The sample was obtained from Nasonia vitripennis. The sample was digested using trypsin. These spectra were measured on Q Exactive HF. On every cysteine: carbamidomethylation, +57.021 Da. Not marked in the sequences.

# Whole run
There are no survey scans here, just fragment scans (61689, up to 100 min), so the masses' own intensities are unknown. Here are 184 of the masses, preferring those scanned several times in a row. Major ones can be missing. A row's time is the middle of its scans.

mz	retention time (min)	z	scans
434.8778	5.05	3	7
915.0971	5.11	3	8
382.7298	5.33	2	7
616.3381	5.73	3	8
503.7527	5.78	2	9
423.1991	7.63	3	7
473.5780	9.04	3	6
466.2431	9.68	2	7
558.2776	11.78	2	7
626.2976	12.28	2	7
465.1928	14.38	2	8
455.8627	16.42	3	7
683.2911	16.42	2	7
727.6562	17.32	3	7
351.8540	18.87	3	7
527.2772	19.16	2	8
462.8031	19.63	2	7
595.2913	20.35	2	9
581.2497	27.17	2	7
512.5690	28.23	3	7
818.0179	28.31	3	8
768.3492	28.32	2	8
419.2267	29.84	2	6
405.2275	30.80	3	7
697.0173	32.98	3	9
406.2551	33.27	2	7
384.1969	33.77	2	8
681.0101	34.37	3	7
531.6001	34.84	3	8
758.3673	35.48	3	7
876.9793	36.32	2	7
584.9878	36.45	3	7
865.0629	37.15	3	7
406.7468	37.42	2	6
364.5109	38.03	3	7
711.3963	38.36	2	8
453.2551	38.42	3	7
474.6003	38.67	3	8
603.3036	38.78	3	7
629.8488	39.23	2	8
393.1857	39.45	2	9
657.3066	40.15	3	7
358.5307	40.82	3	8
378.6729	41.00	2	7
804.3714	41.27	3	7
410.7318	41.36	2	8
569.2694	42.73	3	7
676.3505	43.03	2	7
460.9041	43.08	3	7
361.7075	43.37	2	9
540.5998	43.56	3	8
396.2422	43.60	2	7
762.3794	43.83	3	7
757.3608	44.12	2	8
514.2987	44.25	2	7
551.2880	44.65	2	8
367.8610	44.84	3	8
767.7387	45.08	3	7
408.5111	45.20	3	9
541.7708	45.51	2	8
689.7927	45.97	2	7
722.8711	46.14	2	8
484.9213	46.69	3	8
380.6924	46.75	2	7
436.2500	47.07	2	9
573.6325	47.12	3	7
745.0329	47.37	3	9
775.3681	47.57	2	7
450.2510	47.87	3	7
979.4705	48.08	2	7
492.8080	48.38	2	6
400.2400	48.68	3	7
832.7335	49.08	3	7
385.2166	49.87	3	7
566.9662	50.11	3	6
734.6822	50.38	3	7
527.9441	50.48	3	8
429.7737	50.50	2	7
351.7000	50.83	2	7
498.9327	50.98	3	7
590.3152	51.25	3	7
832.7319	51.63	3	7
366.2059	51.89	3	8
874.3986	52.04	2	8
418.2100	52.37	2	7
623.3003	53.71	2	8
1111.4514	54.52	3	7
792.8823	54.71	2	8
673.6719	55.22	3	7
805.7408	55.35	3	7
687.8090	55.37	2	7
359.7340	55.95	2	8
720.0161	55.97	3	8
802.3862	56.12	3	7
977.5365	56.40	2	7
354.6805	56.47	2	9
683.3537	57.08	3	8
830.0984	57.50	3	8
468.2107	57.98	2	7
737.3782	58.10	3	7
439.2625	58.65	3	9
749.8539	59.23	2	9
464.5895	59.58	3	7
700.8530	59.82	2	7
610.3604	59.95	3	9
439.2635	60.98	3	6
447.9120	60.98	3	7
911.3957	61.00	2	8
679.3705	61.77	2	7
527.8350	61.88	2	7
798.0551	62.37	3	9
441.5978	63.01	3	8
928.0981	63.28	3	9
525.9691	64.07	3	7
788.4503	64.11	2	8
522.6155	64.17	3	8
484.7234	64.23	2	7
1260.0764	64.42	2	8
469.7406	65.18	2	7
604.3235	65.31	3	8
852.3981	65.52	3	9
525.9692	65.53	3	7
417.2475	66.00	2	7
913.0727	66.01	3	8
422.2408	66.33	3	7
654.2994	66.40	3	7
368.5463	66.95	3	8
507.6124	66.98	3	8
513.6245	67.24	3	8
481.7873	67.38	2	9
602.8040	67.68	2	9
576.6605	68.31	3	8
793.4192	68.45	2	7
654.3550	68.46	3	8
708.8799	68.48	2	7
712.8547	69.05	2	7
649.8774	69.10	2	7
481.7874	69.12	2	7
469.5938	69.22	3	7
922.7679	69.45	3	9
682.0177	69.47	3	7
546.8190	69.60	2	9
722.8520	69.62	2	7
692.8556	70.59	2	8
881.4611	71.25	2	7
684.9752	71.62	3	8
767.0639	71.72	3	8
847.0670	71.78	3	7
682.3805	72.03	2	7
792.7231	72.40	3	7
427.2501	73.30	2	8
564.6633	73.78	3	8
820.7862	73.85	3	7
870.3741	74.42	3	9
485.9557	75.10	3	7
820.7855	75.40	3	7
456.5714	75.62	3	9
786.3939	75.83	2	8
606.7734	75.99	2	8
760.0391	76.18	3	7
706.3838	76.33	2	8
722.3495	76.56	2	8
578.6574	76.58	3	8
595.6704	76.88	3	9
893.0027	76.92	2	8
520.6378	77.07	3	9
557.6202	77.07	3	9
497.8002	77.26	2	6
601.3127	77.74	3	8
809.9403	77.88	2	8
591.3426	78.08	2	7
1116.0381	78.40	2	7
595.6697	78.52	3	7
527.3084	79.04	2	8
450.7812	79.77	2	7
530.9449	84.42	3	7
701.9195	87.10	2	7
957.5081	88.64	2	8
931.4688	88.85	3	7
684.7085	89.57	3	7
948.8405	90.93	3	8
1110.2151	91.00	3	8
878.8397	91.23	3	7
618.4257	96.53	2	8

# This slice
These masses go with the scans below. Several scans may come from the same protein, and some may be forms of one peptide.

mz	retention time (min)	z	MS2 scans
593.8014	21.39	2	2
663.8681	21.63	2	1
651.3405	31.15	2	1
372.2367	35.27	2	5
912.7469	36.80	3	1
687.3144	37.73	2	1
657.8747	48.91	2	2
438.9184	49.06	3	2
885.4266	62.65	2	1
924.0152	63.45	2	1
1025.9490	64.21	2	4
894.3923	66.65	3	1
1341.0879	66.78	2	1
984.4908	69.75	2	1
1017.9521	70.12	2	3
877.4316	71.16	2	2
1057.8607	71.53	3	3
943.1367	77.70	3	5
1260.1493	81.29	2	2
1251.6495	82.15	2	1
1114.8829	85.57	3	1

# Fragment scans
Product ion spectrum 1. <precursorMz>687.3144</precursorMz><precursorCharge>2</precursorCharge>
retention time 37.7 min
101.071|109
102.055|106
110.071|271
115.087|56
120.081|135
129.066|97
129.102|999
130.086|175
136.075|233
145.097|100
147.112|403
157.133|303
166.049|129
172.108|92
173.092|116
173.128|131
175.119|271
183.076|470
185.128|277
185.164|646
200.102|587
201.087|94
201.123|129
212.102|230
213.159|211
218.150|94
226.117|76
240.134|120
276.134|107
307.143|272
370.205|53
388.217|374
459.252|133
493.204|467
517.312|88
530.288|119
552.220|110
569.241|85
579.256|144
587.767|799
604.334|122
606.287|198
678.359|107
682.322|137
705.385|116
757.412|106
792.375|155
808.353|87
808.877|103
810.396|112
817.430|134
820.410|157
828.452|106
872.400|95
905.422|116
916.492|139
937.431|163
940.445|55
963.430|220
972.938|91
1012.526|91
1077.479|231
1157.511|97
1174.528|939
Peak annotations: 101.071 [imm Q], 102.055 [imm E], 129.102 [y1-H2O+], 130.086 [y1-NH3+], 147.112 [y1+], 172.108 [a2+], 183.076 [b2-NH3+], 200.102 [b2+], 307.143 [y2+], 493.204 [y4+], 569.241 [int(PNGNW)], 579.256 [y10-NH3++], 587.767 [y10++], 606.287 [y5+], 792.375 [y6+], 963.430 [y8+], 1077.479 [y9+], 1157.511 [y10-NH3+], 1174.528 [y10+]
Proposed peptides:
1. AQPNGNWIGECK	99%
Protein: GRAM domain-containing protein (A0A7M7G6K5)

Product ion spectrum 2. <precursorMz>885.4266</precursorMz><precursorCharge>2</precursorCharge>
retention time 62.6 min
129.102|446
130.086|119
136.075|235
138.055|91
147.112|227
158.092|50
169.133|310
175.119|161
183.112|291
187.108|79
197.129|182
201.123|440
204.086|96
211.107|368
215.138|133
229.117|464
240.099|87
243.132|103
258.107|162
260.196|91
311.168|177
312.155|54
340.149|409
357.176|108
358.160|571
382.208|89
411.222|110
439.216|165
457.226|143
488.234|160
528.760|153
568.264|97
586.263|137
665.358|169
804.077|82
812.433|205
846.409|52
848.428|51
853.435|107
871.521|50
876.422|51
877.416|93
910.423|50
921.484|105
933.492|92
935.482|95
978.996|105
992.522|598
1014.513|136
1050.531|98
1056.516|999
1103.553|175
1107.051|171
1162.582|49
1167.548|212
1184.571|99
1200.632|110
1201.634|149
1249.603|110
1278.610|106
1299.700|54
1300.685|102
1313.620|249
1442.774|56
Peak annotations: 129.102 [y1-H2O+], 130.086 [y1-NH3+], 136.075 [imm Y], 147.112 [y1+], 201.123 [a2+], 211.107 [b2-H2O+], 229.117 [b2+], 240.099 [int(EQ-H2O)], 258.107 [int(EQ)], 260.196 [y2+], 340.149 [b3-H2O+], 357.176 [int(VEQ)], 358.160 [b3+], 439.216 [b4-H2O+], 457.226 [b4+], 528.760 [y9++], 568.264 [b5-H2O+], 586.263 [b5+], 665.358 [y6+], 812.433 [y7+], 876.422 [precursor-H2O++], 992.522 [y9-CH4SO+], 1056.516 [y9+], 1167.548 [y10-NH3+], 1184.571 [y10+], 1313.620 [y11+]
Proposed peptides:
1. EVEVEQPM(ox)FGANYIK	99%
Protein: GRAM domain-containing protein (A0A7M7G6K5)

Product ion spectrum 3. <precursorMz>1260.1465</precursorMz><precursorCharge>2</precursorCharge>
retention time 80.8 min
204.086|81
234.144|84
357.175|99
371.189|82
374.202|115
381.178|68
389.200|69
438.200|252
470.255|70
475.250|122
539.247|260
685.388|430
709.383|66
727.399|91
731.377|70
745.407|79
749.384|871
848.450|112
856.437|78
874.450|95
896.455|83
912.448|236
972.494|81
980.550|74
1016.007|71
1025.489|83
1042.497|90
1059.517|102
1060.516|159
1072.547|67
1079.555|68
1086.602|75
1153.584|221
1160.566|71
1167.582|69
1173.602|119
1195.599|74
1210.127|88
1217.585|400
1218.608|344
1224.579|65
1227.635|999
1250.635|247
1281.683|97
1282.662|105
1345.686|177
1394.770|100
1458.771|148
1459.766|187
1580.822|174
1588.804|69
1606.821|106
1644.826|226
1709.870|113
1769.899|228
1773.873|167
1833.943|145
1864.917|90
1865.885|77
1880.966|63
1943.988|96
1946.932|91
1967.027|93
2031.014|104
Peak annotations: 234.144 [y2+], 357.175 [b4-H2O+], 374.202 [y4-CH4SO+], 381.178 [y3+], 389.200 [int(SSTL)], 438.200 [y4+], 470.255 [b5-H2O+], 475.250 [y5-CH4SO+], 539.247 [y5+], 685.388 [y7-CH4SO+], 727.399 [b8-H2O+], 731.377 [y7-H2O+], 745.407 [b8+], 749.384 [y7+], 848.450 [y8-CH4SO+], 856.437 [b9-H2O+], 874.450 [b9+], 912.448 [y8+], 972.494 [y18++], 1016.007 [y19++], 1042.497 [b11-H2O+], 1059.517 [y9+], 1060.516 [b11+], 1072.547 [y20++], 1153.584 [y11-CH4SO+], 1160.566 [y10+], 1173.602 [b12+], 1217.585 [y11+], 1227.635 [precursor-CH4SO++], 1250.635 [precursor-H2O++], 1281.683 [y12-CH4SO+], 1345.686 [y12+], 1394.770 [y13-CH4SO+], 1458.771 [y13+], 1459.766 [b15+], 1580.822 [y15-CH4SO+], 1588.804 [b16-H2O+], 1606.821 [b16+], 1644.826 [y15+], 1709.870 [y16-CH4SO+], 1769.899 [b17+], 1773.873 [y16+], 1943.988 [y18+], 2031.014 [y19+]
Proposed peptides:
1. VSSTLSGLEGELKGTFYPLTGM(ox)SK picked at isotope +1	99%
Protein: arginine kinase (A0A7M7QZS6)

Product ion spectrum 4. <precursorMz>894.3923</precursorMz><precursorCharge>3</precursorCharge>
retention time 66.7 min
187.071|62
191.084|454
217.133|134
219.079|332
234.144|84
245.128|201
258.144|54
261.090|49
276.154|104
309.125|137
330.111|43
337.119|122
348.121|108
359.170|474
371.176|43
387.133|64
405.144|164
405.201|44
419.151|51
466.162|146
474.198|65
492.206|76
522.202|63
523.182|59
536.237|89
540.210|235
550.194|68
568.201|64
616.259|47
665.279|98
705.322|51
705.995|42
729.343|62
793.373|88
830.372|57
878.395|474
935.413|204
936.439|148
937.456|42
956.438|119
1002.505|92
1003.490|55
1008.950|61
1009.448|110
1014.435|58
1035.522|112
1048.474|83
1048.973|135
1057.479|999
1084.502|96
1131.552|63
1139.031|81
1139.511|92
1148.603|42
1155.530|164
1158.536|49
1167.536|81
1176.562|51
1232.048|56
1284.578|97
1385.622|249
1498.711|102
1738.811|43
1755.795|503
Peak annotations: 187.071 [int(EG)], 191.084 [a2+], 217.133 [int(PF-CO)], 219.079 [b2+], 245.128 [int(PF)], 258.144 [y2-H2O+], 261.090 [int(ME)], 276.154 [y2+], 330.111 [b3-H2O+], 348.121 [b3+], 359.170 [int(PFN)], 371.176 [int(PCL)], 387.133 [b4-H2O+], 405.144 [b4+], 405.201 [y3+], 492.206 [int(EAQY)], 536.237 [y4+], 540.210 [a5+], 550.194 [b5-H2O+], 568.201 [b5+], 665.279 [y5+], 793.373 [y6+], 878.395 [y14++], 935.413 [y15++], 956.438 [y7+], 1008.950 [b17++], 1009.448 [b17++ isotope], 1048.474 [y17-H2O++], 1048.973 [y17-NH3++], 1057.479 [y17++], 1084.502 [y8+], 1155.530 [y9+], 1158.536 [y19-H2O++], 1167.536 [y19++], 1232.048 [y20++], 1284.578 [y10+], 1385.622 [y11+], 1498.711 [y12+], 1755.795 [y14+]
Proposed peptides:
1. SMEGYPFNPCLTEAQYKEMEEK	99%
Protein: arginine kinase (A0A7M7QZS6)

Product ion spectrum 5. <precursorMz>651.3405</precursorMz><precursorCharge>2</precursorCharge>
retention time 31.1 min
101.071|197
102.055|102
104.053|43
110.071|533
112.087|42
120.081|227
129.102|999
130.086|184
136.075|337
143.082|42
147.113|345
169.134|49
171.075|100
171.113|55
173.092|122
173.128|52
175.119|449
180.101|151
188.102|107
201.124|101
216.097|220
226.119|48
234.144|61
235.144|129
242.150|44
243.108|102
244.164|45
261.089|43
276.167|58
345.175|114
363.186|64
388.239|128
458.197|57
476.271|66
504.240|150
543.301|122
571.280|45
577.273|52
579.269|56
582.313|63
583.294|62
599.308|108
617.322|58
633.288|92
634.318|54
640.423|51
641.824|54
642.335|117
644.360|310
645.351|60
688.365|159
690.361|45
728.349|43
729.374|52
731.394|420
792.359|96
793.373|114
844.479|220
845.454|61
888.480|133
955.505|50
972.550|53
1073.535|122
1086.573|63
Peak annotations: 101.071 [imm Q], 102.055 [imm E], 129.102 [y1-H2O+], 130.086 [y1-NH3+], 147.113 [y1+], 188.102 [a2+], 216.097 [b2+], 234.144 [y2+], 345.175 [y3-H2O+], 363.186 [y3+], 458.197 [b4+], 476.271 [y4+], 571.280 [b5+], 642.335 [precursor-H2O++], 644.360 [y6+], 731.394 [y7+], 844.479 [y8+], 955.505 [y9-NH3+], 1086.573 [y10+]
Proposed peptides:
1. NTNQLSPAIESK	99%
Protein: CD109 antigen (A0A7M7PZT5)

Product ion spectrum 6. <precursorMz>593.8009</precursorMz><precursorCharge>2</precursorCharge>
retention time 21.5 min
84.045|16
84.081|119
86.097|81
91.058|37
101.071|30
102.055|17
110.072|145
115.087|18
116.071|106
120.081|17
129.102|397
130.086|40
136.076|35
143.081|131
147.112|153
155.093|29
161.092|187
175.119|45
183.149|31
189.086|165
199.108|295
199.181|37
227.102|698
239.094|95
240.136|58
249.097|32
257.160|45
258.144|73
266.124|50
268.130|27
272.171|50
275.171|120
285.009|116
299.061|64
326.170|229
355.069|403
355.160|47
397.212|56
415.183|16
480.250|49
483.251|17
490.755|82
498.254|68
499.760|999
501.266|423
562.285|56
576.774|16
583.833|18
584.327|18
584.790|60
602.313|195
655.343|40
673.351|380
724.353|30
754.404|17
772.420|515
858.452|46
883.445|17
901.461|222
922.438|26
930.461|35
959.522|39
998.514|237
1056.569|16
Peak annotations: 84.045 [imm E-H2O], 84.081 [imm K-NH3], 101.071 [imm Q], 102.055 [imm E], 129.102 [y1-H2O+], 130.086 [y1-NH3+], 147.112 [y1+], 161.092 [a2+], 189.086 [b2+], 199.108 [int(TP)], 227.102 [int(PE)], 257.160 [y2-H2O+], 258.144 [a3+], 268.130 [b3-H2O+], 275.171 [y2+], 326.170 [int(PEV)], 355.160 [int(PEQ)], 415.183 [b4+], 483.251 [y4-H2O+], 490.755 [y9-H2O++], 498.254 [int(PEVAT)], 499.760 [y9++], 501.266 [y4+], 584.790 [precursor-H2O++], 602.313 [y5+], 655.343 [y6-H2O+], 673.351 [y6+], 754.404 [y7-H2O+], 772.420 [y7+], 883.445 [y8-H2O+], 901.461 [y8+], 998.514 [y9+]
Proposed peptides:
1. STPEVATPEQK	99%
Protein: Lethal giant larvae homologue 2 domain-containing protein (A0A7M7H4I0)

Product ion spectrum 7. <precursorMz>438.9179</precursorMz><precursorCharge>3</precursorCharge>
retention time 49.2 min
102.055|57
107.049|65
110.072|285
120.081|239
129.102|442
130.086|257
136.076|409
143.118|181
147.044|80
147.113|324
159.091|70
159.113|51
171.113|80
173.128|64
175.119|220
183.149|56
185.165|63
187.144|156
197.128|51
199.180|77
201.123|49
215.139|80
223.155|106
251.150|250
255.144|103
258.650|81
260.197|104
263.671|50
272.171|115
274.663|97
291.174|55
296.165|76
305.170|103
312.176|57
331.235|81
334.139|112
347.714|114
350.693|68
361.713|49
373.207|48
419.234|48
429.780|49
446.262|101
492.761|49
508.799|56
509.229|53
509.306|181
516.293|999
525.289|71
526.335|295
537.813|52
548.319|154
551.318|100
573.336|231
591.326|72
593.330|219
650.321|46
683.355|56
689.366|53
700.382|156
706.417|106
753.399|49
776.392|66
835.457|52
Peak annotations: 102.055 [imm E], 110.072 [imm H], 120.081 [imm F], 129.102 [y1-H2O+], 130.086 [y1-NH3+], 147.113 [y1+], 223.155 [a2+], 251.150 [b2+], 260.197 [y2+], 296.165 [b5-H2O++], 305.170 [b5++], 331.235 [y3+], 334.139 [int(FDA)], 361.713 [b6++], 446.262 [y4+], 492.761 [b8++], 591.326 [b5-H2O+], 593.330 [y5+], 706.417 [y6+], 835.457 [y7+]
Proposed peptides:
1. HLTKEIFDALK	99%
Protein: arginine kinase (A0A7M7QZS6)

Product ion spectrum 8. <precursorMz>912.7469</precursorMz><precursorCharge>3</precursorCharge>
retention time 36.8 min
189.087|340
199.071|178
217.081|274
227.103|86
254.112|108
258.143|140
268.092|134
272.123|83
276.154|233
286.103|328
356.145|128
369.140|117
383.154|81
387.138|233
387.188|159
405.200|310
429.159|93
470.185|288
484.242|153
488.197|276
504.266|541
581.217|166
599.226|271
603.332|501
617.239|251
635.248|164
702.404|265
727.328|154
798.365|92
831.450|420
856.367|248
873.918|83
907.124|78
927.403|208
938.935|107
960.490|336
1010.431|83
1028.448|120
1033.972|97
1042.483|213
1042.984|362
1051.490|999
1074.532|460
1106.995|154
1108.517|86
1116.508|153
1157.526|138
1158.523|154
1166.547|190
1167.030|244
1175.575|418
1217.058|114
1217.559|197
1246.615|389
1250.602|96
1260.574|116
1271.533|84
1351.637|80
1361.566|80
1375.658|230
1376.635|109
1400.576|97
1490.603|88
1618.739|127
Peak annotations: 189.087 [a2+], 199.071 [b2-H2O+], 217.081 [b2+], 227.103 [int(EP)], 258.143 [y2-H2O+], 276.154 [y2+], 286.103 [b3-H2O+], 356.145 [int(EPE)], 387.188 [y3-H2O+], 405.200 [y3+], 484.242 [int(PEEK)], 488.197 [b5-H2O+], 504.266 [y4+], 603.332 [y5+], 617.239 [b6-H2O+], 635.248 [b6+], 702.404 [y6+], 727.328 [int(PEEKNE)], 831.450 [y7+], 873.918 [y15++], 960.490 [y8+], 1042.483 [y18-H2O++], 1042.984 [y18-NH3++], 1051.490 [y18++], 1074.532 [y9+], 1106.995 [y19-H2O++], 1175.575 [y10+], 1217.058 [y21++], 1217.559 [y21++ isotope], 1246.615 [y11+], 1260.574 [y22++], 1361.566 [b12+], 1375.658 [y12+], 1490.603 [b13+], 1618.739 [y14+]
Proposed peptides:
1. DTSTTEPEEKNEEATNEEVVVEEK	99%
Protein: Lethal giant larvae homologue 2 domain-containing protein (A0A7M7H4I0)

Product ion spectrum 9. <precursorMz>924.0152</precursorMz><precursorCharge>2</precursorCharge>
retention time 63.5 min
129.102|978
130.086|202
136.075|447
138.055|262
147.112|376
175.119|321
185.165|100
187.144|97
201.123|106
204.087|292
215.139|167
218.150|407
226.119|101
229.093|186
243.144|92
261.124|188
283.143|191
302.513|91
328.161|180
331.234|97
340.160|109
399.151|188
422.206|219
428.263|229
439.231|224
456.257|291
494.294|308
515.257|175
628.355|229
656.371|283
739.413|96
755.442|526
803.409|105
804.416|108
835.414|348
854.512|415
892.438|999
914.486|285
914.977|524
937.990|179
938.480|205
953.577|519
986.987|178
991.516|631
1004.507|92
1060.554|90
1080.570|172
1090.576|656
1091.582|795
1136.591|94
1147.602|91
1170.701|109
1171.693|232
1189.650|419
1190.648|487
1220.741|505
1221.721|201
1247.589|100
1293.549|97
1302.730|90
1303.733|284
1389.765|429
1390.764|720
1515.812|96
Peak annotations: no ion series assigned
Proposed peptides: unknown
Seems to contain ions of: KNNVSLVVVGPEDYLAK (2+), giving 147.112 [y1+], 218.150 [y2+], 243.144 [b2+], 331.234 [y3+], 456.257 [b4+], 494.294 [y4+], 656.371 [b6+], 755.442 [b7+], 835.414 [y7+], 854.512 [b8+], 892.438 [y8+], 953.577 [b9+], 991.516 [y9+], 1090.576 [y10+], 1189.650 [y11+], 1302.730 [y12+], 1389.765 [y13+]

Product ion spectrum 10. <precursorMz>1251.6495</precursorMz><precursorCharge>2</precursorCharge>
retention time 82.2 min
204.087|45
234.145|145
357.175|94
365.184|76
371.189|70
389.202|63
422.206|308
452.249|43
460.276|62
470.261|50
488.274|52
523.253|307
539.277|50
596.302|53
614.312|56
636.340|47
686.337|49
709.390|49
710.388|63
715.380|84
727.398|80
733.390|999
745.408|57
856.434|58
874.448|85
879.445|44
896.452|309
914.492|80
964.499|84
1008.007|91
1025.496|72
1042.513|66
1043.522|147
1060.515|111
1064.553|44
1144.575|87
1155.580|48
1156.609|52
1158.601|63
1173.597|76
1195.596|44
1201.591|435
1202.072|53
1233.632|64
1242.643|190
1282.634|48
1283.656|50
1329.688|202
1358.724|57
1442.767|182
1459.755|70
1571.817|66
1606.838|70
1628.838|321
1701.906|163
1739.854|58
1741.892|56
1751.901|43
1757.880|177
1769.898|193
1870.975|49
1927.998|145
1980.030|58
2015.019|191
Peak annotations: 234.145 [y2+], 357.175 [b4-H2O+], 365.184 [y3+], 389.202 [int(SSTL)], 422.206 [y4+], 460.276 [a5+], 470.261 [b5-H2O+], 488.274 [b5+], 523.253 [y5+], 614.312 [b7-H2O+], 636.340 [y6+], 715.380 [y7-H2O+], 727.398 [b8-H2O+], 733.390 [y7+], 745.408 [b8+], 856.434 [b9-H2O+], 874.448 [b9+], 879.445 [y16++], 896.452 [y8+], 964.499 [y18++], 1008.007 [y19++], 1042.513 [b11-H2O+], 1043.522 [y9+], 1060.515 [b11+], 1064.553 [y20++], 1144.575 [y10+], 1155.580 [b12-H2O+], 1158.601 [y22++], 1173.597 [b12+], 1201.591 [y11+], 1242.643 [precursor-H2O++], 1329.688 [y12+], 1358.724 [b14+], 1442.767 [y13+], 1459.755 [b15+], 1571.817 [y14+], 1606.838 [b16+], 1628.838 [y15+], 1739.854 [y16-H2O+], 1741.892 [a17+], 1751.901 [b17-H2O+], 1757.880 [y16+], 1769.898 [b17+], 1870.975 [y17+], 1927.998 [y18+], 1980.030 [b19+], 2015.019 [y19+]
Proposed peptides:
1. VSSTLSGLEGELKGTFYPLTGMSK	99%
Protein: arginine kinase (A0A7M7QZS6)

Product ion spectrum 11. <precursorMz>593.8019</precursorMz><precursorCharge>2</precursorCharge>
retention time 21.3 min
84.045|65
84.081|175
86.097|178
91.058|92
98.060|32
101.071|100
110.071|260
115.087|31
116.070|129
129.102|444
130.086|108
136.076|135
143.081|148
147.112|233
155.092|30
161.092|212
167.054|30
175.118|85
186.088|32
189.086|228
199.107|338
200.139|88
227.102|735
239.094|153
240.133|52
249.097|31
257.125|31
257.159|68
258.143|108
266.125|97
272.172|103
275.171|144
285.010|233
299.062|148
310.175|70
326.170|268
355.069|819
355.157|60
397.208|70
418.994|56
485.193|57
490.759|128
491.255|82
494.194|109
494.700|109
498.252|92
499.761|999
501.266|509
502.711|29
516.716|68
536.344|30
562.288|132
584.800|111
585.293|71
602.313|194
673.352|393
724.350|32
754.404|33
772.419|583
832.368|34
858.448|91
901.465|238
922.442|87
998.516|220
Same precursor as scan 6 and at about the same time. Shared peaks include that scan's y2+, y4+, y5+, y6+, y7+, y8+, y9+ and y9++.
Peak annotations: 84.045 [imm E-H2O], 84.081 [imm K-NH3], 101.071 [imm Q], 129.102 [y1-H2O+], 130.086 [y1-NH3+], 147.112 [y1+], 161.092 [a2+], 189.086 [b2+], 199.107 [int(TP)], 227.102 [int(PE)], 257.159 [y2-H2O+], 258.143 [a3+], 275.171 [y2+], 326.170 [int(PEV)], 397.208 [int(PEVA)], 490.759 [y9-H2O++], 498.252 [int(PEVAT)], 499.761 [y9++], 501.266 [y4+], 584.800 [precursor-H2O++], 585.293 [b6+], 602.313 [y5+], 673.352 [y6+], 754.404 [y7-H2O+], 772.419 [y7+], 901.465 [y8+], 998.516 [y9+]
Proposed peptides:
1. STPEVATPEQK	99%
Protein: Lethal giant larvae homologue 2 domain-containing protein (A0A7M7H4I0)

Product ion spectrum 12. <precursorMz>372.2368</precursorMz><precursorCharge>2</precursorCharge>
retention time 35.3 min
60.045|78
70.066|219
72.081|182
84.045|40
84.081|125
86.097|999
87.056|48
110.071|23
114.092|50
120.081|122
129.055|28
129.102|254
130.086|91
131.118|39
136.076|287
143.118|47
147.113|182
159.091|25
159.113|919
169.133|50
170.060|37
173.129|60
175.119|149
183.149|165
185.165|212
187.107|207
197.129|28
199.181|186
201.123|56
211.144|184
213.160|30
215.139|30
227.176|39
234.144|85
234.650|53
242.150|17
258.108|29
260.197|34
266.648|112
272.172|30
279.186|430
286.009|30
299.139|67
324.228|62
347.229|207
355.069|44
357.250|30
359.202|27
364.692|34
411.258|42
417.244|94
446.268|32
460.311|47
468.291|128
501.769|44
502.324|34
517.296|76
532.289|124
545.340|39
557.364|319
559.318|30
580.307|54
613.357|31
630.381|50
Peak annotations: 84.081 [imm K-NH3], 86.097 [imm L/I], 129.102 [y1-H2O+], 130.086 [y1-NH3+], 147.113 [y1+], 199.181 [a2+], 227.176 [b2+], 258.108 [int(ADA)], 260.197 [y2+], 517.296 [y5+], 613.357 [y6-NH3+], 630.381 [y6+]
Proposed peptides:
1. IIADALK	65%
2. LIADAIK	10%
3. SVPILSK	10%
Protein: CD109 antigen (A0A7M7PZT5), if the peptide is right

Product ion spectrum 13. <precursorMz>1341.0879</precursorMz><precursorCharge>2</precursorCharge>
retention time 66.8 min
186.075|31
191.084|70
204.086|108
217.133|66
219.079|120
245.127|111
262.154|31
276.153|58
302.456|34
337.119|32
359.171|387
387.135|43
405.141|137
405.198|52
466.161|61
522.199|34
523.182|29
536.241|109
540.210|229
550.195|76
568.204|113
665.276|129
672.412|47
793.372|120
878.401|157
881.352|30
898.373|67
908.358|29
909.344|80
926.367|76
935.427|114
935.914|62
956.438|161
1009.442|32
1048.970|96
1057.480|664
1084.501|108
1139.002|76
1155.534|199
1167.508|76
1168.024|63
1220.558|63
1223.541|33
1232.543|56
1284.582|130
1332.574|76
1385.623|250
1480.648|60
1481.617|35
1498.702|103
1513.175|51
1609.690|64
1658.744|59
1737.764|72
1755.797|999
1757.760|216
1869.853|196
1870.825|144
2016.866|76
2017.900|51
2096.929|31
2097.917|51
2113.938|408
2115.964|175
Same neutral mass as scan 4, in a different charge state and at about the same time. Shared peaks include scan 4's y9+, y10+, y11+, y12+, y14+, y14++, y15++ and y17++.
Peak annotations: 191.084 [a2+], 217.133 [int(PF-CO)], 219.079 [b2+], 245.127 [int(PF)], 276.153 [y2+], 359.171 [int(PFN)], 387.135 [b4-H2O+], 405.141 [b4+], 405.198 [y3+], 536.241 [y4+], 540.210 [a5+], 550.195 [b5-H2O+], 568.204 [b5+], 665.276 [y5+], 793.372 [y6+], 878.401 [y14++], 898.373 [a8+], 908.358 [b8-H2O+], 909.344 [b8-NH3+], 926.367 [b8+], 935.427 [y15++], 956.438 [y7+], 1048.970 [y17-NH3++], 1057.480 [y17++], 1084.501 [y8+], 1139.002 [b19++], 1155.534 [y9+], 1167.508 [y19++], 1223.541 [y20-NH3++], 1284.582 [y10+], 1332.574 [precursor-NH3++], 1385.623 [y11+], 1498.702 [y12+], 1658.744 [y13+], 1737.764 [y14-H2O+], 1755.797 [y14+], 1869.853 [y15+], 2016.866 [b17+], 2096.929 [y17-NH3+], 2097.917 [y17-NH3+ isotope], 2113.938 [y17+]
Proposed peptides:
1. SMEGYPFNPCLTEAQYKEMEEK	99%
Protein: arginine kinase (A0A7M7QZS6)

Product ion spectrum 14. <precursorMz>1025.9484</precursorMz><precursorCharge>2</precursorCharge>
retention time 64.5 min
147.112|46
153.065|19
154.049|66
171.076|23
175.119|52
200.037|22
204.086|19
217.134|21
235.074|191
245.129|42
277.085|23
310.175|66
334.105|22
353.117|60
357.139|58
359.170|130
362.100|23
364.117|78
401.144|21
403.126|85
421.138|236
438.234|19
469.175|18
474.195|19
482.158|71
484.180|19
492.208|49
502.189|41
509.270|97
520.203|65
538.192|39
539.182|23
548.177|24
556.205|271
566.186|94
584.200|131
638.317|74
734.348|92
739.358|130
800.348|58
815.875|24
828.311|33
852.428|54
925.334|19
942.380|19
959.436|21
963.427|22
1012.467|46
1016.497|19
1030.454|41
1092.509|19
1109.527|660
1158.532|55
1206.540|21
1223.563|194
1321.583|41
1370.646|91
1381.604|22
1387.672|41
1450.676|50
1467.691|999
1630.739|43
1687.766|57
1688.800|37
Peak annotations: 147.112 [y1+], 171.076 [b2-CH4SO+], 217.134 [int(PF-CO)], 235.074 [b2+], 245.129 [int(PF)], 277.085 [int(M(ox)E)], 310.175 [y2+], 334.105 [int(M(ox)EG)], 357.139 [b4-CH4SO+], 359.170 [int(PFN)], 364.117 [b3+], 403.126 [b4-H2O+], 421.138 [b4+], 438.234 [y3+], 492.208 [int(EAQY)], 509.270 [y4+], 520.203 [b5-CH4SO+], 556.205 [a5+], 566.186 [b5-H2O+], 584.200 [b5+], 638.317 [y5+], 734.348 [y12++], 739.358 [y6+], 815.875 [y13++], 828.311 [b7+], 925.334 [b8-NH3+], 1012.467 [y8+], 1092.509 [y9-NH3+], 1109.527 [y9+], 1206.540 [y10-NH3+], 1223.563 [y10+], 1370.646 [y11+], 1450.676 [y12-NH3+], 1467.691 [y12+], 1630.739 [y13+], 1687.766 [y14+]
Proposed peptides:
1. SM(ox)EGYPFNPCLTEAQYK	99%
Protein: arginine kinase (A0A7M7QZS6)

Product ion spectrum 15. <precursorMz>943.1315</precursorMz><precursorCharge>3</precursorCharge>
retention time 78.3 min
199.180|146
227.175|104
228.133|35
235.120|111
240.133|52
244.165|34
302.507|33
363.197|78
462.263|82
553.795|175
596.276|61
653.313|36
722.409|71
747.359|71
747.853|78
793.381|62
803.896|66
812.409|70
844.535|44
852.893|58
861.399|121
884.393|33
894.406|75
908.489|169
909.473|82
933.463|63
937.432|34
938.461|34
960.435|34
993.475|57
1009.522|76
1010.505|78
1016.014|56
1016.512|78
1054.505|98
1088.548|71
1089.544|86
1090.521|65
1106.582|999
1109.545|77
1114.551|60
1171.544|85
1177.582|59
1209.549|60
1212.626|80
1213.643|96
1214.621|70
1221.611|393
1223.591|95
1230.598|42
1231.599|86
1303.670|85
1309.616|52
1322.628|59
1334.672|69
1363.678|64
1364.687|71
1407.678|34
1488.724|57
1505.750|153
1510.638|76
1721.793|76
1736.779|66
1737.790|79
Peak annotations: 228.133 [int(NL)], 235.120 [b2+], 363.197 [y3+], 462.263 [y4+], 553.795 [y10++], 596.276 [b11-H2O++], 653.313 [b12-NH3++], 722.409 [y6+], 747.359 [b14++], 803.896 [b15++], 852.893 [b16-NH3++], 861.399 [b16++], 894.406 [b8+], 908.489 [y8+], 993.475 [b9+], 1009.522 [y9+], 1016.014 [y19-H2O++], 1016.512 [y19-NH3++], 1089.544 [y10-NH3+], 1106.582 [y10+], 1209.549 [b11+], 1221.611 [y11+], 1322.628 [b12+], 1334.672 [y12+], 1488.724 [y14-NH3+], 1505.750 [y14+], 1721.793 [b16+]
Proposed peptides:
1. HPPKDFGDVDTLGNLDPTGEFIVSTR	99%
Protein: arginine kinase (A0A7M7QZS6)

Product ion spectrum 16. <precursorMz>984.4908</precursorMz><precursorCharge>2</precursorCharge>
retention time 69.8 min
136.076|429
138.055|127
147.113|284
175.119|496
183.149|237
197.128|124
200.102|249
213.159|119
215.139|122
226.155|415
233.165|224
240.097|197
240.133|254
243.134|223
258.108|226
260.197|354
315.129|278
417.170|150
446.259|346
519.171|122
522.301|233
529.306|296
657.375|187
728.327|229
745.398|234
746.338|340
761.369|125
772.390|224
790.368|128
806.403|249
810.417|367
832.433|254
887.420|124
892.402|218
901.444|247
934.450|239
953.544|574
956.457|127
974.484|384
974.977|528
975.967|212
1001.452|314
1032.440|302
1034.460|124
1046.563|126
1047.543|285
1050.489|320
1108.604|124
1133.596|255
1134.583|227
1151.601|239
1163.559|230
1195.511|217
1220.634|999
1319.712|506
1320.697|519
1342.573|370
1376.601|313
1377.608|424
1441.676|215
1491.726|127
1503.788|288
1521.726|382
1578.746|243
Peak annotations: 147.113 [y1+], 260.197 [y2+], 446.259 [y4+], 519.171 [b4+], 728.327 [b6-H2O+], 745.398 [y7+], 746.338 [b6+], 832.433 [y8+], 901.444 [b17-H2O++], 974.484 [precursor-H2O++], 974.977 [precursor-NH3++], 1046.563 [y10+], 1133.596 [y11+], 1220.634 [y12+], 1319.712 [y13+]
Proposed peptides:
1. EMEEKVSSTLSGLEGELK picked at isotope +2	99%
Protein: arginine kinase (A0A7M7QZS6)

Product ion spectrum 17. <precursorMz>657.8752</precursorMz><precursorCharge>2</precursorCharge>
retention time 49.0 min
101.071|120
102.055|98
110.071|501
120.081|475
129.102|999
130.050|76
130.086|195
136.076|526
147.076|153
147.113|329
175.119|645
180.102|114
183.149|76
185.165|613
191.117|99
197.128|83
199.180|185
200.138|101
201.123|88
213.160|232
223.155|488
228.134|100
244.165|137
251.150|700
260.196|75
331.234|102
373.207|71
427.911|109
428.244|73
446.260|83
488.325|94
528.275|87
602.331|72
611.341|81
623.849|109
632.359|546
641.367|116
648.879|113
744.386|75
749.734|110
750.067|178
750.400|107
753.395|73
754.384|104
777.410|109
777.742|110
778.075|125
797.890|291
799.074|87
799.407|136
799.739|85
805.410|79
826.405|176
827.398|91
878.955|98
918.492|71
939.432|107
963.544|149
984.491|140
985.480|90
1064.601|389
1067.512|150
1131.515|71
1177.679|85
Same neutral mass as scan 7, in a different charge state and at about the same time. Shared peaks include that scan's b2+, y1+, y2+, y3+ and y4+.
Peak annotations: 102.055 [imm E], 110.071 [imm H], 120.081 [imm F], 129.102 [y1-H2O+], 130.086 [y1-NH3+], 147.113 [y1+], 223.155 [a2+], 251.150 [b2+], 260.196 [y2+], 331.234 [y3+], 446.260 [y4+], 528.275 [b9++], 963.544 [y8+], 1064.601 [y9+], 1177.679 [y10+]
Proposed peptides:
1. HLTKEIFDALK	99%
Protein: arginine kinase (A0A7M7QZS6)

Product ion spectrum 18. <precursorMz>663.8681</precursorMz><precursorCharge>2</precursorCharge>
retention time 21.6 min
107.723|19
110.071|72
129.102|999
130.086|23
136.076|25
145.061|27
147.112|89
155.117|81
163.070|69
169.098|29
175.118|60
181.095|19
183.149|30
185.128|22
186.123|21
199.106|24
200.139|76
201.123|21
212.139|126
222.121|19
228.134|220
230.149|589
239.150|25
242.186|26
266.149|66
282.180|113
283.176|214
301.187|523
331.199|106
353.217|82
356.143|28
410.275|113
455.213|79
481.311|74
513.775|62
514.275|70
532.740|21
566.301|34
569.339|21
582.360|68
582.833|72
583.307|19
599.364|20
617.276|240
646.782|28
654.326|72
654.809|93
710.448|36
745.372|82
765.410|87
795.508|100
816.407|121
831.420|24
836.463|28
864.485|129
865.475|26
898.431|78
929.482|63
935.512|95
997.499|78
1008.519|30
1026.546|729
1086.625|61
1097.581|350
Peak annotations: 145.061 [y2-H2O+], 163.070 [y2+], 169.098 [int(AP)], 185.128 [int(LA)], 200.139 [int(KA)], 212.139 [b2-H2O+], 230.149 [b2+], 282.180 [int(APL)], 283.176 [b3-H2O+], 301.187 [b3+], 353.217 [int(APLA)], 356.143 [int(PEE)], 410.275 [int(KAPL)], 455.213 [int(PEEV)], 513.775 [y10++], 514.275 [y10++ isotope], 582.360 [b6+], 582.833 [b11++], 617.276 [y6+], 710.448 [b7+], 745.372 [y7+], 816.407 [y8+], 1026.546 [y10+], 1097.581 [y11+]
Proposed peptides:
1. TKAPLAKPEEVGS	99%
Protein: Lethal giant larvae homologue 2 domain-containing protein (A0A7M7H4I0)

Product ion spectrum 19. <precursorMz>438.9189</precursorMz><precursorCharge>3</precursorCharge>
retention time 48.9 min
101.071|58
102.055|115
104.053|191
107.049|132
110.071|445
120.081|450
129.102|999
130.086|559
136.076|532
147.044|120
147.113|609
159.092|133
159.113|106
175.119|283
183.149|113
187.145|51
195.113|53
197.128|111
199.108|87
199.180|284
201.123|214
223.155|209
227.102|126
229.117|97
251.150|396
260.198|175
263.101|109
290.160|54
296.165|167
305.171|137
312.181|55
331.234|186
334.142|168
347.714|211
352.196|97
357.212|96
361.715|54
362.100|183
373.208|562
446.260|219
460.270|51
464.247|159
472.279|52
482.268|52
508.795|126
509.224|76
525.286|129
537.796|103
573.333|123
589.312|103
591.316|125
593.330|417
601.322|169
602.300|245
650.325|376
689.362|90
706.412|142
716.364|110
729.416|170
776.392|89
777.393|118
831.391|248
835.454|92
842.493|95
The same neutral mass as scan 17, in a different charge state and at about the same time. The peaks in common include scan 17's b2+, y1+, y2+, y3+ and y4+.
Peak annotations: 102.055 [imm E], 110.071 [imm H], 120.081 [imm F], 129.102 [y1-H2O+], 130.086 [y1-NH3+], 147.113 [y1+], 223.155 [a2+], 251.150 [b2+], 260.198 [y2+], 296.165 [b5-H2O++], 305.171 [b5++], 331.234 [y3+], 334.142 [int(FDA)], 352.196 [b3+], 361.715 [b6++], 446.260 [y4+], 472.279 [int(LTKE)], 593.330 [y5+], 706.412 [y6+], 835.454 [y7+]
Proposed peptides:
1. HLTKEIFDALK	99%
Protein: arginine kinase (A0A7M7QZS6)
Another precursor seems to contribute: IDDMIKLDPEK (3+), giving 229.117 [b2+], 373.208 [y3+], 601.322 [y5+], 716.364 [b6+], 729.416 [y6+], 842.493 [y7+]

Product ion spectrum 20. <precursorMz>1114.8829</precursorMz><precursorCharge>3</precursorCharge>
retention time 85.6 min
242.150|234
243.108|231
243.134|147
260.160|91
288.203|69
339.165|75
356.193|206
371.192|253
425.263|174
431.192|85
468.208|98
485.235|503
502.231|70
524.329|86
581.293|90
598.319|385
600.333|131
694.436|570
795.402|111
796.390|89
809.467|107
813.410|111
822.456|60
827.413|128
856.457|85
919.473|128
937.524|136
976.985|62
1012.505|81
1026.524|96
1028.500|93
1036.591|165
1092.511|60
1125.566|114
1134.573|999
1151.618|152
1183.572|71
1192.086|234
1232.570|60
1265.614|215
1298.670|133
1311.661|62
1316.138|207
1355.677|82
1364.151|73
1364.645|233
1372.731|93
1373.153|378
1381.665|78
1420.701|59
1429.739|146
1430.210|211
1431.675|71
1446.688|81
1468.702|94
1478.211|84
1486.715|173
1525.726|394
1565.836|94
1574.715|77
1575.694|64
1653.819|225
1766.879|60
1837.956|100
Peak annotations: 242.150 [int(IQ)], 243.108 [int(QN)], 243.134 [b2+], 288.203 [y2+], 356.193 [int(IQN)], 371.192 [b3+], 425.263 [y3+], 431.192 [int(DPFA)], 468.208 [b4-NH3+], 485.235 [b4+], 502.231 [int(PFADA)], 524.329 [y4+], 581.293 [b5-NH3+], 598.319 [b5+], 694.436 [y6+], 795.402 [b7-H2O+], 796.390 [b7-NH3+], 809.467 [y7+], 813.410 [b7+], 827.413 [y15++], 919.473 [y17++], 937.524 [y8+], 976.985 [y18++], 1012.505 [y19++], 1036.591 [y9+], 1125.566 [y21-H2O++], 1134.573 [y21++], 1151.618 [y10+], 1183.572 [y22-NH3++], 1192.086 [y22++], 1265.614 [y23++], 1316.138 [y24++], 1364.151 [y25-H2O++], 1364.645 [y12-NH3+], 1373.153 [y25++], 1381.665 [y12+], 1420.701 [y26-H2O++], 1468.702 [y13+], 1478.211 [y27-NH3++], 1486.715 [y27++], 1525.726 [y14+], 1653.819 [y15+], 1837.956 [y17+]
Proposed peptides:
1. (ac)-SIQNLNTFDPFADAIKGSDDDVQDGLVHIR	99%
Protein: Eukaryotic translation initiation factor eIF1 (103316865, A0A7M7QAC7)

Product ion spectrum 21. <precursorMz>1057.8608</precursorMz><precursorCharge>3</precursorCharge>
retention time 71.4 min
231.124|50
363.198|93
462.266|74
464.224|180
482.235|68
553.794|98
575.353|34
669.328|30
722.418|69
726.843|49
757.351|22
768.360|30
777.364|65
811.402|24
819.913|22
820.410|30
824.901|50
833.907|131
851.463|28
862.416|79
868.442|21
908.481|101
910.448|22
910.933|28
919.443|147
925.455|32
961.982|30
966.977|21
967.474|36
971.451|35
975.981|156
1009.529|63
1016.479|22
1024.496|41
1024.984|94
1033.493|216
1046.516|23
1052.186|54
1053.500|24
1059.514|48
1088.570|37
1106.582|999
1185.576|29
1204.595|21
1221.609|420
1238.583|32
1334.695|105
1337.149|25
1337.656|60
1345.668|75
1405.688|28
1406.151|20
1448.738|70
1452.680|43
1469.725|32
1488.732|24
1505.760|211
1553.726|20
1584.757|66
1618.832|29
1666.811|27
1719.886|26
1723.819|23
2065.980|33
Compared with scan 15, the neutral mass is about 344.19 Da heavier. The peaks in common include that scan's y6+, y8+, y9+, y10+, y10++, y11+, y12+ and y14+. Moved by the same mass, divided by the ion's charge: that scan's b8+ to 1238.583 (b11+ here), b9+ to 1337.656 (b12+ here), b11+ to 1553.726 (b14+ here), b12+ to 1666.811 (b15+ here), b14++ to 919.443 (b17++ here).
Peak annotations: 363.198 [y3+], 462.266 [y4+], 464.224 [b4-H2O+], 482.235 [b4+], 553.794 [y10++], 575.353 [y5+], 669.328 [b12++], 722.418 [y6+], 726.843 [b13++], 768.360 [b14-H2O++], 777.364 [b14++], 824.901 [b15-H2O++], 833.907 [b15++], 851.463 [y7+], 862.416 [b16++], 908.481 [y8+], 910.933 [b17-NH3++], 919.443 [b17++], 966.977 [b18-H2O++], 967.474 [b18-NH3++], 975.981 [b18++], 1009.529 [y9+], 1024.496 [b19-H2O++], 1024.984 [b19-NH3++], 1033.493 [b19++], 1052.186 [precursor-NH3+++], 1088.570 [y10-H2O+], 1106.582 [y10+], 1221.609 [y11+], 1238.583 [b11+], 1334.695 [y12+], 1337.149 [y25-NH3++], 1337.656 [b12+], 1345.668 [y25++], 1405.688 [y26-NH3++], 1448.738 [y13+], 1452.680 [b13+], 1469.725 [y27-NH3++], 1488.732 [y14-NH3+], 1505.760 [y14+], 1553.726 [b14+], 1618.832 [y15+], 1666.811 [b15+], 1719.886 [y16+], 1723.819 [b16+], 2065.980 [b19+]
Proposed peptides:
1. TDKHPPKDFGDVDTLGNLDPTGEFIVSTR	99%
Protein: arginine kinase (A0A7M7QZS6)

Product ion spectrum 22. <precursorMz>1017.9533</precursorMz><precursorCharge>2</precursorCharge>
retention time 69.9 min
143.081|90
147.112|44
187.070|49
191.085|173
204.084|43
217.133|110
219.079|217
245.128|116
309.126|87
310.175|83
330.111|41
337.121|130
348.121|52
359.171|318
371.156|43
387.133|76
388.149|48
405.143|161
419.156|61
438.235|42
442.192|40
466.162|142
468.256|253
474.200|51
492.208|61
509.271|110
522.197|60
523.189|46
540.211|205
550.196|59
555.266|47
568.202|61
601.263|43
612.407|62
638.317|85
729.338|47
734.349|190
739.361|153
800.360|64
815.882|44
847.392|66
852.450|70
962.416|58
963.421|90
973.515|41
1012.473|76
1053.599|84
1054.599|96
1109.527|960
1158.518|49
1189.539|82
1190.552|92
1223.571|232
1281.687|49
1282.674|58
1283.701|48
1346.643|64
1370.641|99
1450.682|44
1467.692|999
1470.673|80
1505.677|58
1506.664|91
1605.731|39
Relative to scan 14, this peptide measures about 15.99 Da lighter. Shared peaks include scan 14's y6+, y8+, y9+, y10+, y11+, y12+, y12++ and y13++. Moved by the same mass: that scan's b2+ to 219.079, b3+ to 348.121, b4+ to 405.143, b5+ to 568.202.
Peak annotations: 147.112 [y1+], 187.070 [int(EG)], 191.085 [a2+], 217.133 [int(PF-CO)], 219.079 [b2+], 245.128 [int(PF)], 310.175 [y2+], 330.111 [b3-H2O+], 348.121 [b3+], 359.171 [int(PFN)], 387.133 [b4-H2O+], 405.143 [b4+], 438.235 [y3+], 492.208 [int(EAQY)], 509.271 [y4+], 540.211 [a5+], 550.196 [b5-H2O+], 555.266 [y9++], 568.202 [b5+], 601.263 [int(PCLTE)], 638.317 [y5+], 729.338 [int(PFNPCL)], 734.349 [y12++], 739.361 [y6+], 815.882 [y13++], 852.450 [y7+], 1012.473 [y8+], 1109.527 [y9+], 1223.571 [y10+], 1370.641 [y11+], 1467.692 [y12+]
Proposed peptides:
1. SMEGYPFNPCLTEAQYK	99%
Protein: arginine kinase (A0A7M7QZS6)
Another precursor seems to contribute: KVIISAPSADAPMYVCGVNLDTYDPSHK (3+), giving 468.256 [y4+], 612.407 [b6+], 847.392 [y7+], 962.416 [y8+], 1053.599 [b11+], 1189.539 [y10+], 1281.687 [b13+]

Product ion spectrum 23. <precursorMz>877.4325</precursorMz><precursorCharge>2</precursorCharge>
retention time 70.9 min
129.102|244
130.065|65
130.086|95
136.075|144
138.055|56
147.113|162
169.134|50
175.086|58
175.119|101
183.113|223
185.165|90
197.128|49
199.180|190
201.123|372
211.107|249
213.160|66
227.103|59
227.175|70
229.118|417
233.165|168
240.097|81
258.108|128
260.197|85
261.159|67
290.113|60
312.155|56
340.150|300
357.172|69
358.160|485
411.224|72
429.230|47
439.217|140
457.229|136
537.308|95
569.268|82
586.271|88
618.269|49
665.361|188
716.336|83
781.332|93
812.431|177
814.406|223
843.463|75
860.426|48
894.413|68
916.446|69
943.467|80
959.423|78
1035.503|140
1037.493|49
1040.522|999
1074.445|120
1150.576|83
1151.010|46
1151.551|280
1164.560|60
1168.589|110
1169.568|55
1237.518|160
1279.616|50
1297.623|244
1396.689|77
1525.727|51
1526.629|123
Compared with scan 2, the neutral mass is about 15.99 Da lighter. Shared peaks include scan 2's b2+, b3+, b4+, b5+, y1+, y2+, y6+ and y7+. Shifted by that mass: that scan's y9+ to 1040.522, y10+ to 1168.589, y11+ to 1297.623.
Peak annotations: 129.102 [y1-H2O+], 130.086 [y1-NH3+], 136.075 [imm Y], 147.113 [y1+], 201.123 [a2+], 211.107 [b2-H2O+], 229.118 [b2+], 240.097 [int(EQ-H2O)], 258.108 [int(EQ)], 260.197 [y2+], 340.150 [b3-H2O+], 358.160 [b3+], 439.217 [b4-H2O+], 457.229 [b4+], 586.271 [b5+], 618.269 [int(PMFGAN)], 665.361 [y6+], 812.431 [y7+], 943.467 [y8+], 1040.522 [y9+], 1151.551 [y10-NH3+], 1168.589 [y10+], 1279.616 [y11-H2O+], 1297.623 [y11+], 1396.689 [y12+], 1525.727 [y13+]
Proposed peptides:
1. EVEVEQPMFGANYIK	90%
Protein: GRAM domain-containing protein (A0A7M7G6K5)

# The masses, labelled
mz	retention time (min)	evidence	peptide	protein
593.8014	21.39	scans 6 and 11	STPEVATPEQK	Lethal giant larvae homologue 2 domain-containing protein (A0A7M7H4I0)
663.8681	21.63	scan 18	TKAPLAKPEEVGS	Lethal giant larvae homologue 2 domain-containing protein (A0A7M7H4I0)
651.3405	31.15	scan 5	NTNQLSPAIESK	CD109 antigen (A0A7M7PZT5)
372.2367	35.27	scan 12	IIADALK (uncertain)	CD109 antigen (A0A7M7PZT5), if the peptide is right
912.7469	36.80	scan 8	DTSTTEPEEKNEEATNEEVVVEEK	Lethal giant larvae homologue 2 domain-containing protein (A0A7M7H4I0)
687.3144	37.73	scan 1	AQPNGNWIGECK	GRAM domain-containing protein (A0A7M7G6K5)
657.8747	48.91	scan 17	HLTKEIFDALK	arginine kinase (A0A7M7QZS6)
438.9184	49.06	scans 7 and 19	HLTKEIFDALK	arginine kinase (A0A7M7QZS6)
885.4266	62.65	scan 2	EVEVEQPM(ox)FGANYIK	GRAM domain-containing protein (A0A7M7G6K5)
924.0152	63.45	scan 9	unknown	-
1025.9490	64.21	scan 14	SM(ox)EGYPFNPCLTEAQYK	arginine kinase (A0A7M7QZS6)
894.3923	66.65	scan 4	SMEGYPFNPCLTEAQYKEMEEK	arginine kinase (A0A7M7QZS6)
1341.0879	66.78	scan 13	SMEGYPFNPCLTEAQYKEMEEK	arginine kinase (A0A7M7QZS6)
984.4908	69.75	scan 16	EMEEKVSSTLSGLEGELK picked at isotope +2	arginine kinase (A0A7M7QZS6)
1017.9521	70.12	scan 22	SMEGYPFNPCLTEAQYK	arginine kinase (A0A7M7QZS6)
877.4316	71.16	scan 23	EVEVEQPMFGANYIK	GRAM domain-containing protein (A0A7M7G6K5)
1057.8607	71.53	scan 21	TDKHPPKDFGDVDTLGNLDPTGEFIVSTR	arginine kinase (A0A7M7QZS6)
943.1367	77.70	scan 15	HPPKDFGDVDTLGNLDPTGEFIVSTR	arginine kinase (A0A7M7QZS6)
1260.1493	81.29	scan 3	VSSTLSGLEGELKGTFYPLTGM(ox)SK picked at isotope +1	arginine kinase (A0A7M7QZS6)
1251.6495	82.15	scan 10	VSSTLSGLEGELKGTFYPLTGMSK	arginine kinase (A0A7M7QZS6)
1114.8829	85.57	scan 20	(ac)-SIQNLNTFDPFADAIKGSDDDVQDGLVHIR	Eukaryotic translation initiation factor eIF1 (A0A7M7QAC7)

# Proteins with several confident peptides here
- Scans 1, 2 and 23: 2 peptides of GRAM domain-containing protein (A0A7M7G6K5). These scans cover residues 77-91 and 96-107 of its 296 residues.
- Scans 3, 4, 7, 10, 13, 14, 15, 16, 17, 19, 21 and 22: 7 peptides of arginine kinase (A0A7M7QZS6). These scans cover residues 76-86, 142-170 and 176-221 of its 402 residues.
- Scans 6, 8, 11 and 18: 3 peptides of Lethal giant larvae homologue 2 domain-containing protein (A0A7M7H4I0). These scans cover residues 975-1009 and 1200-1212 of its 1212 residues.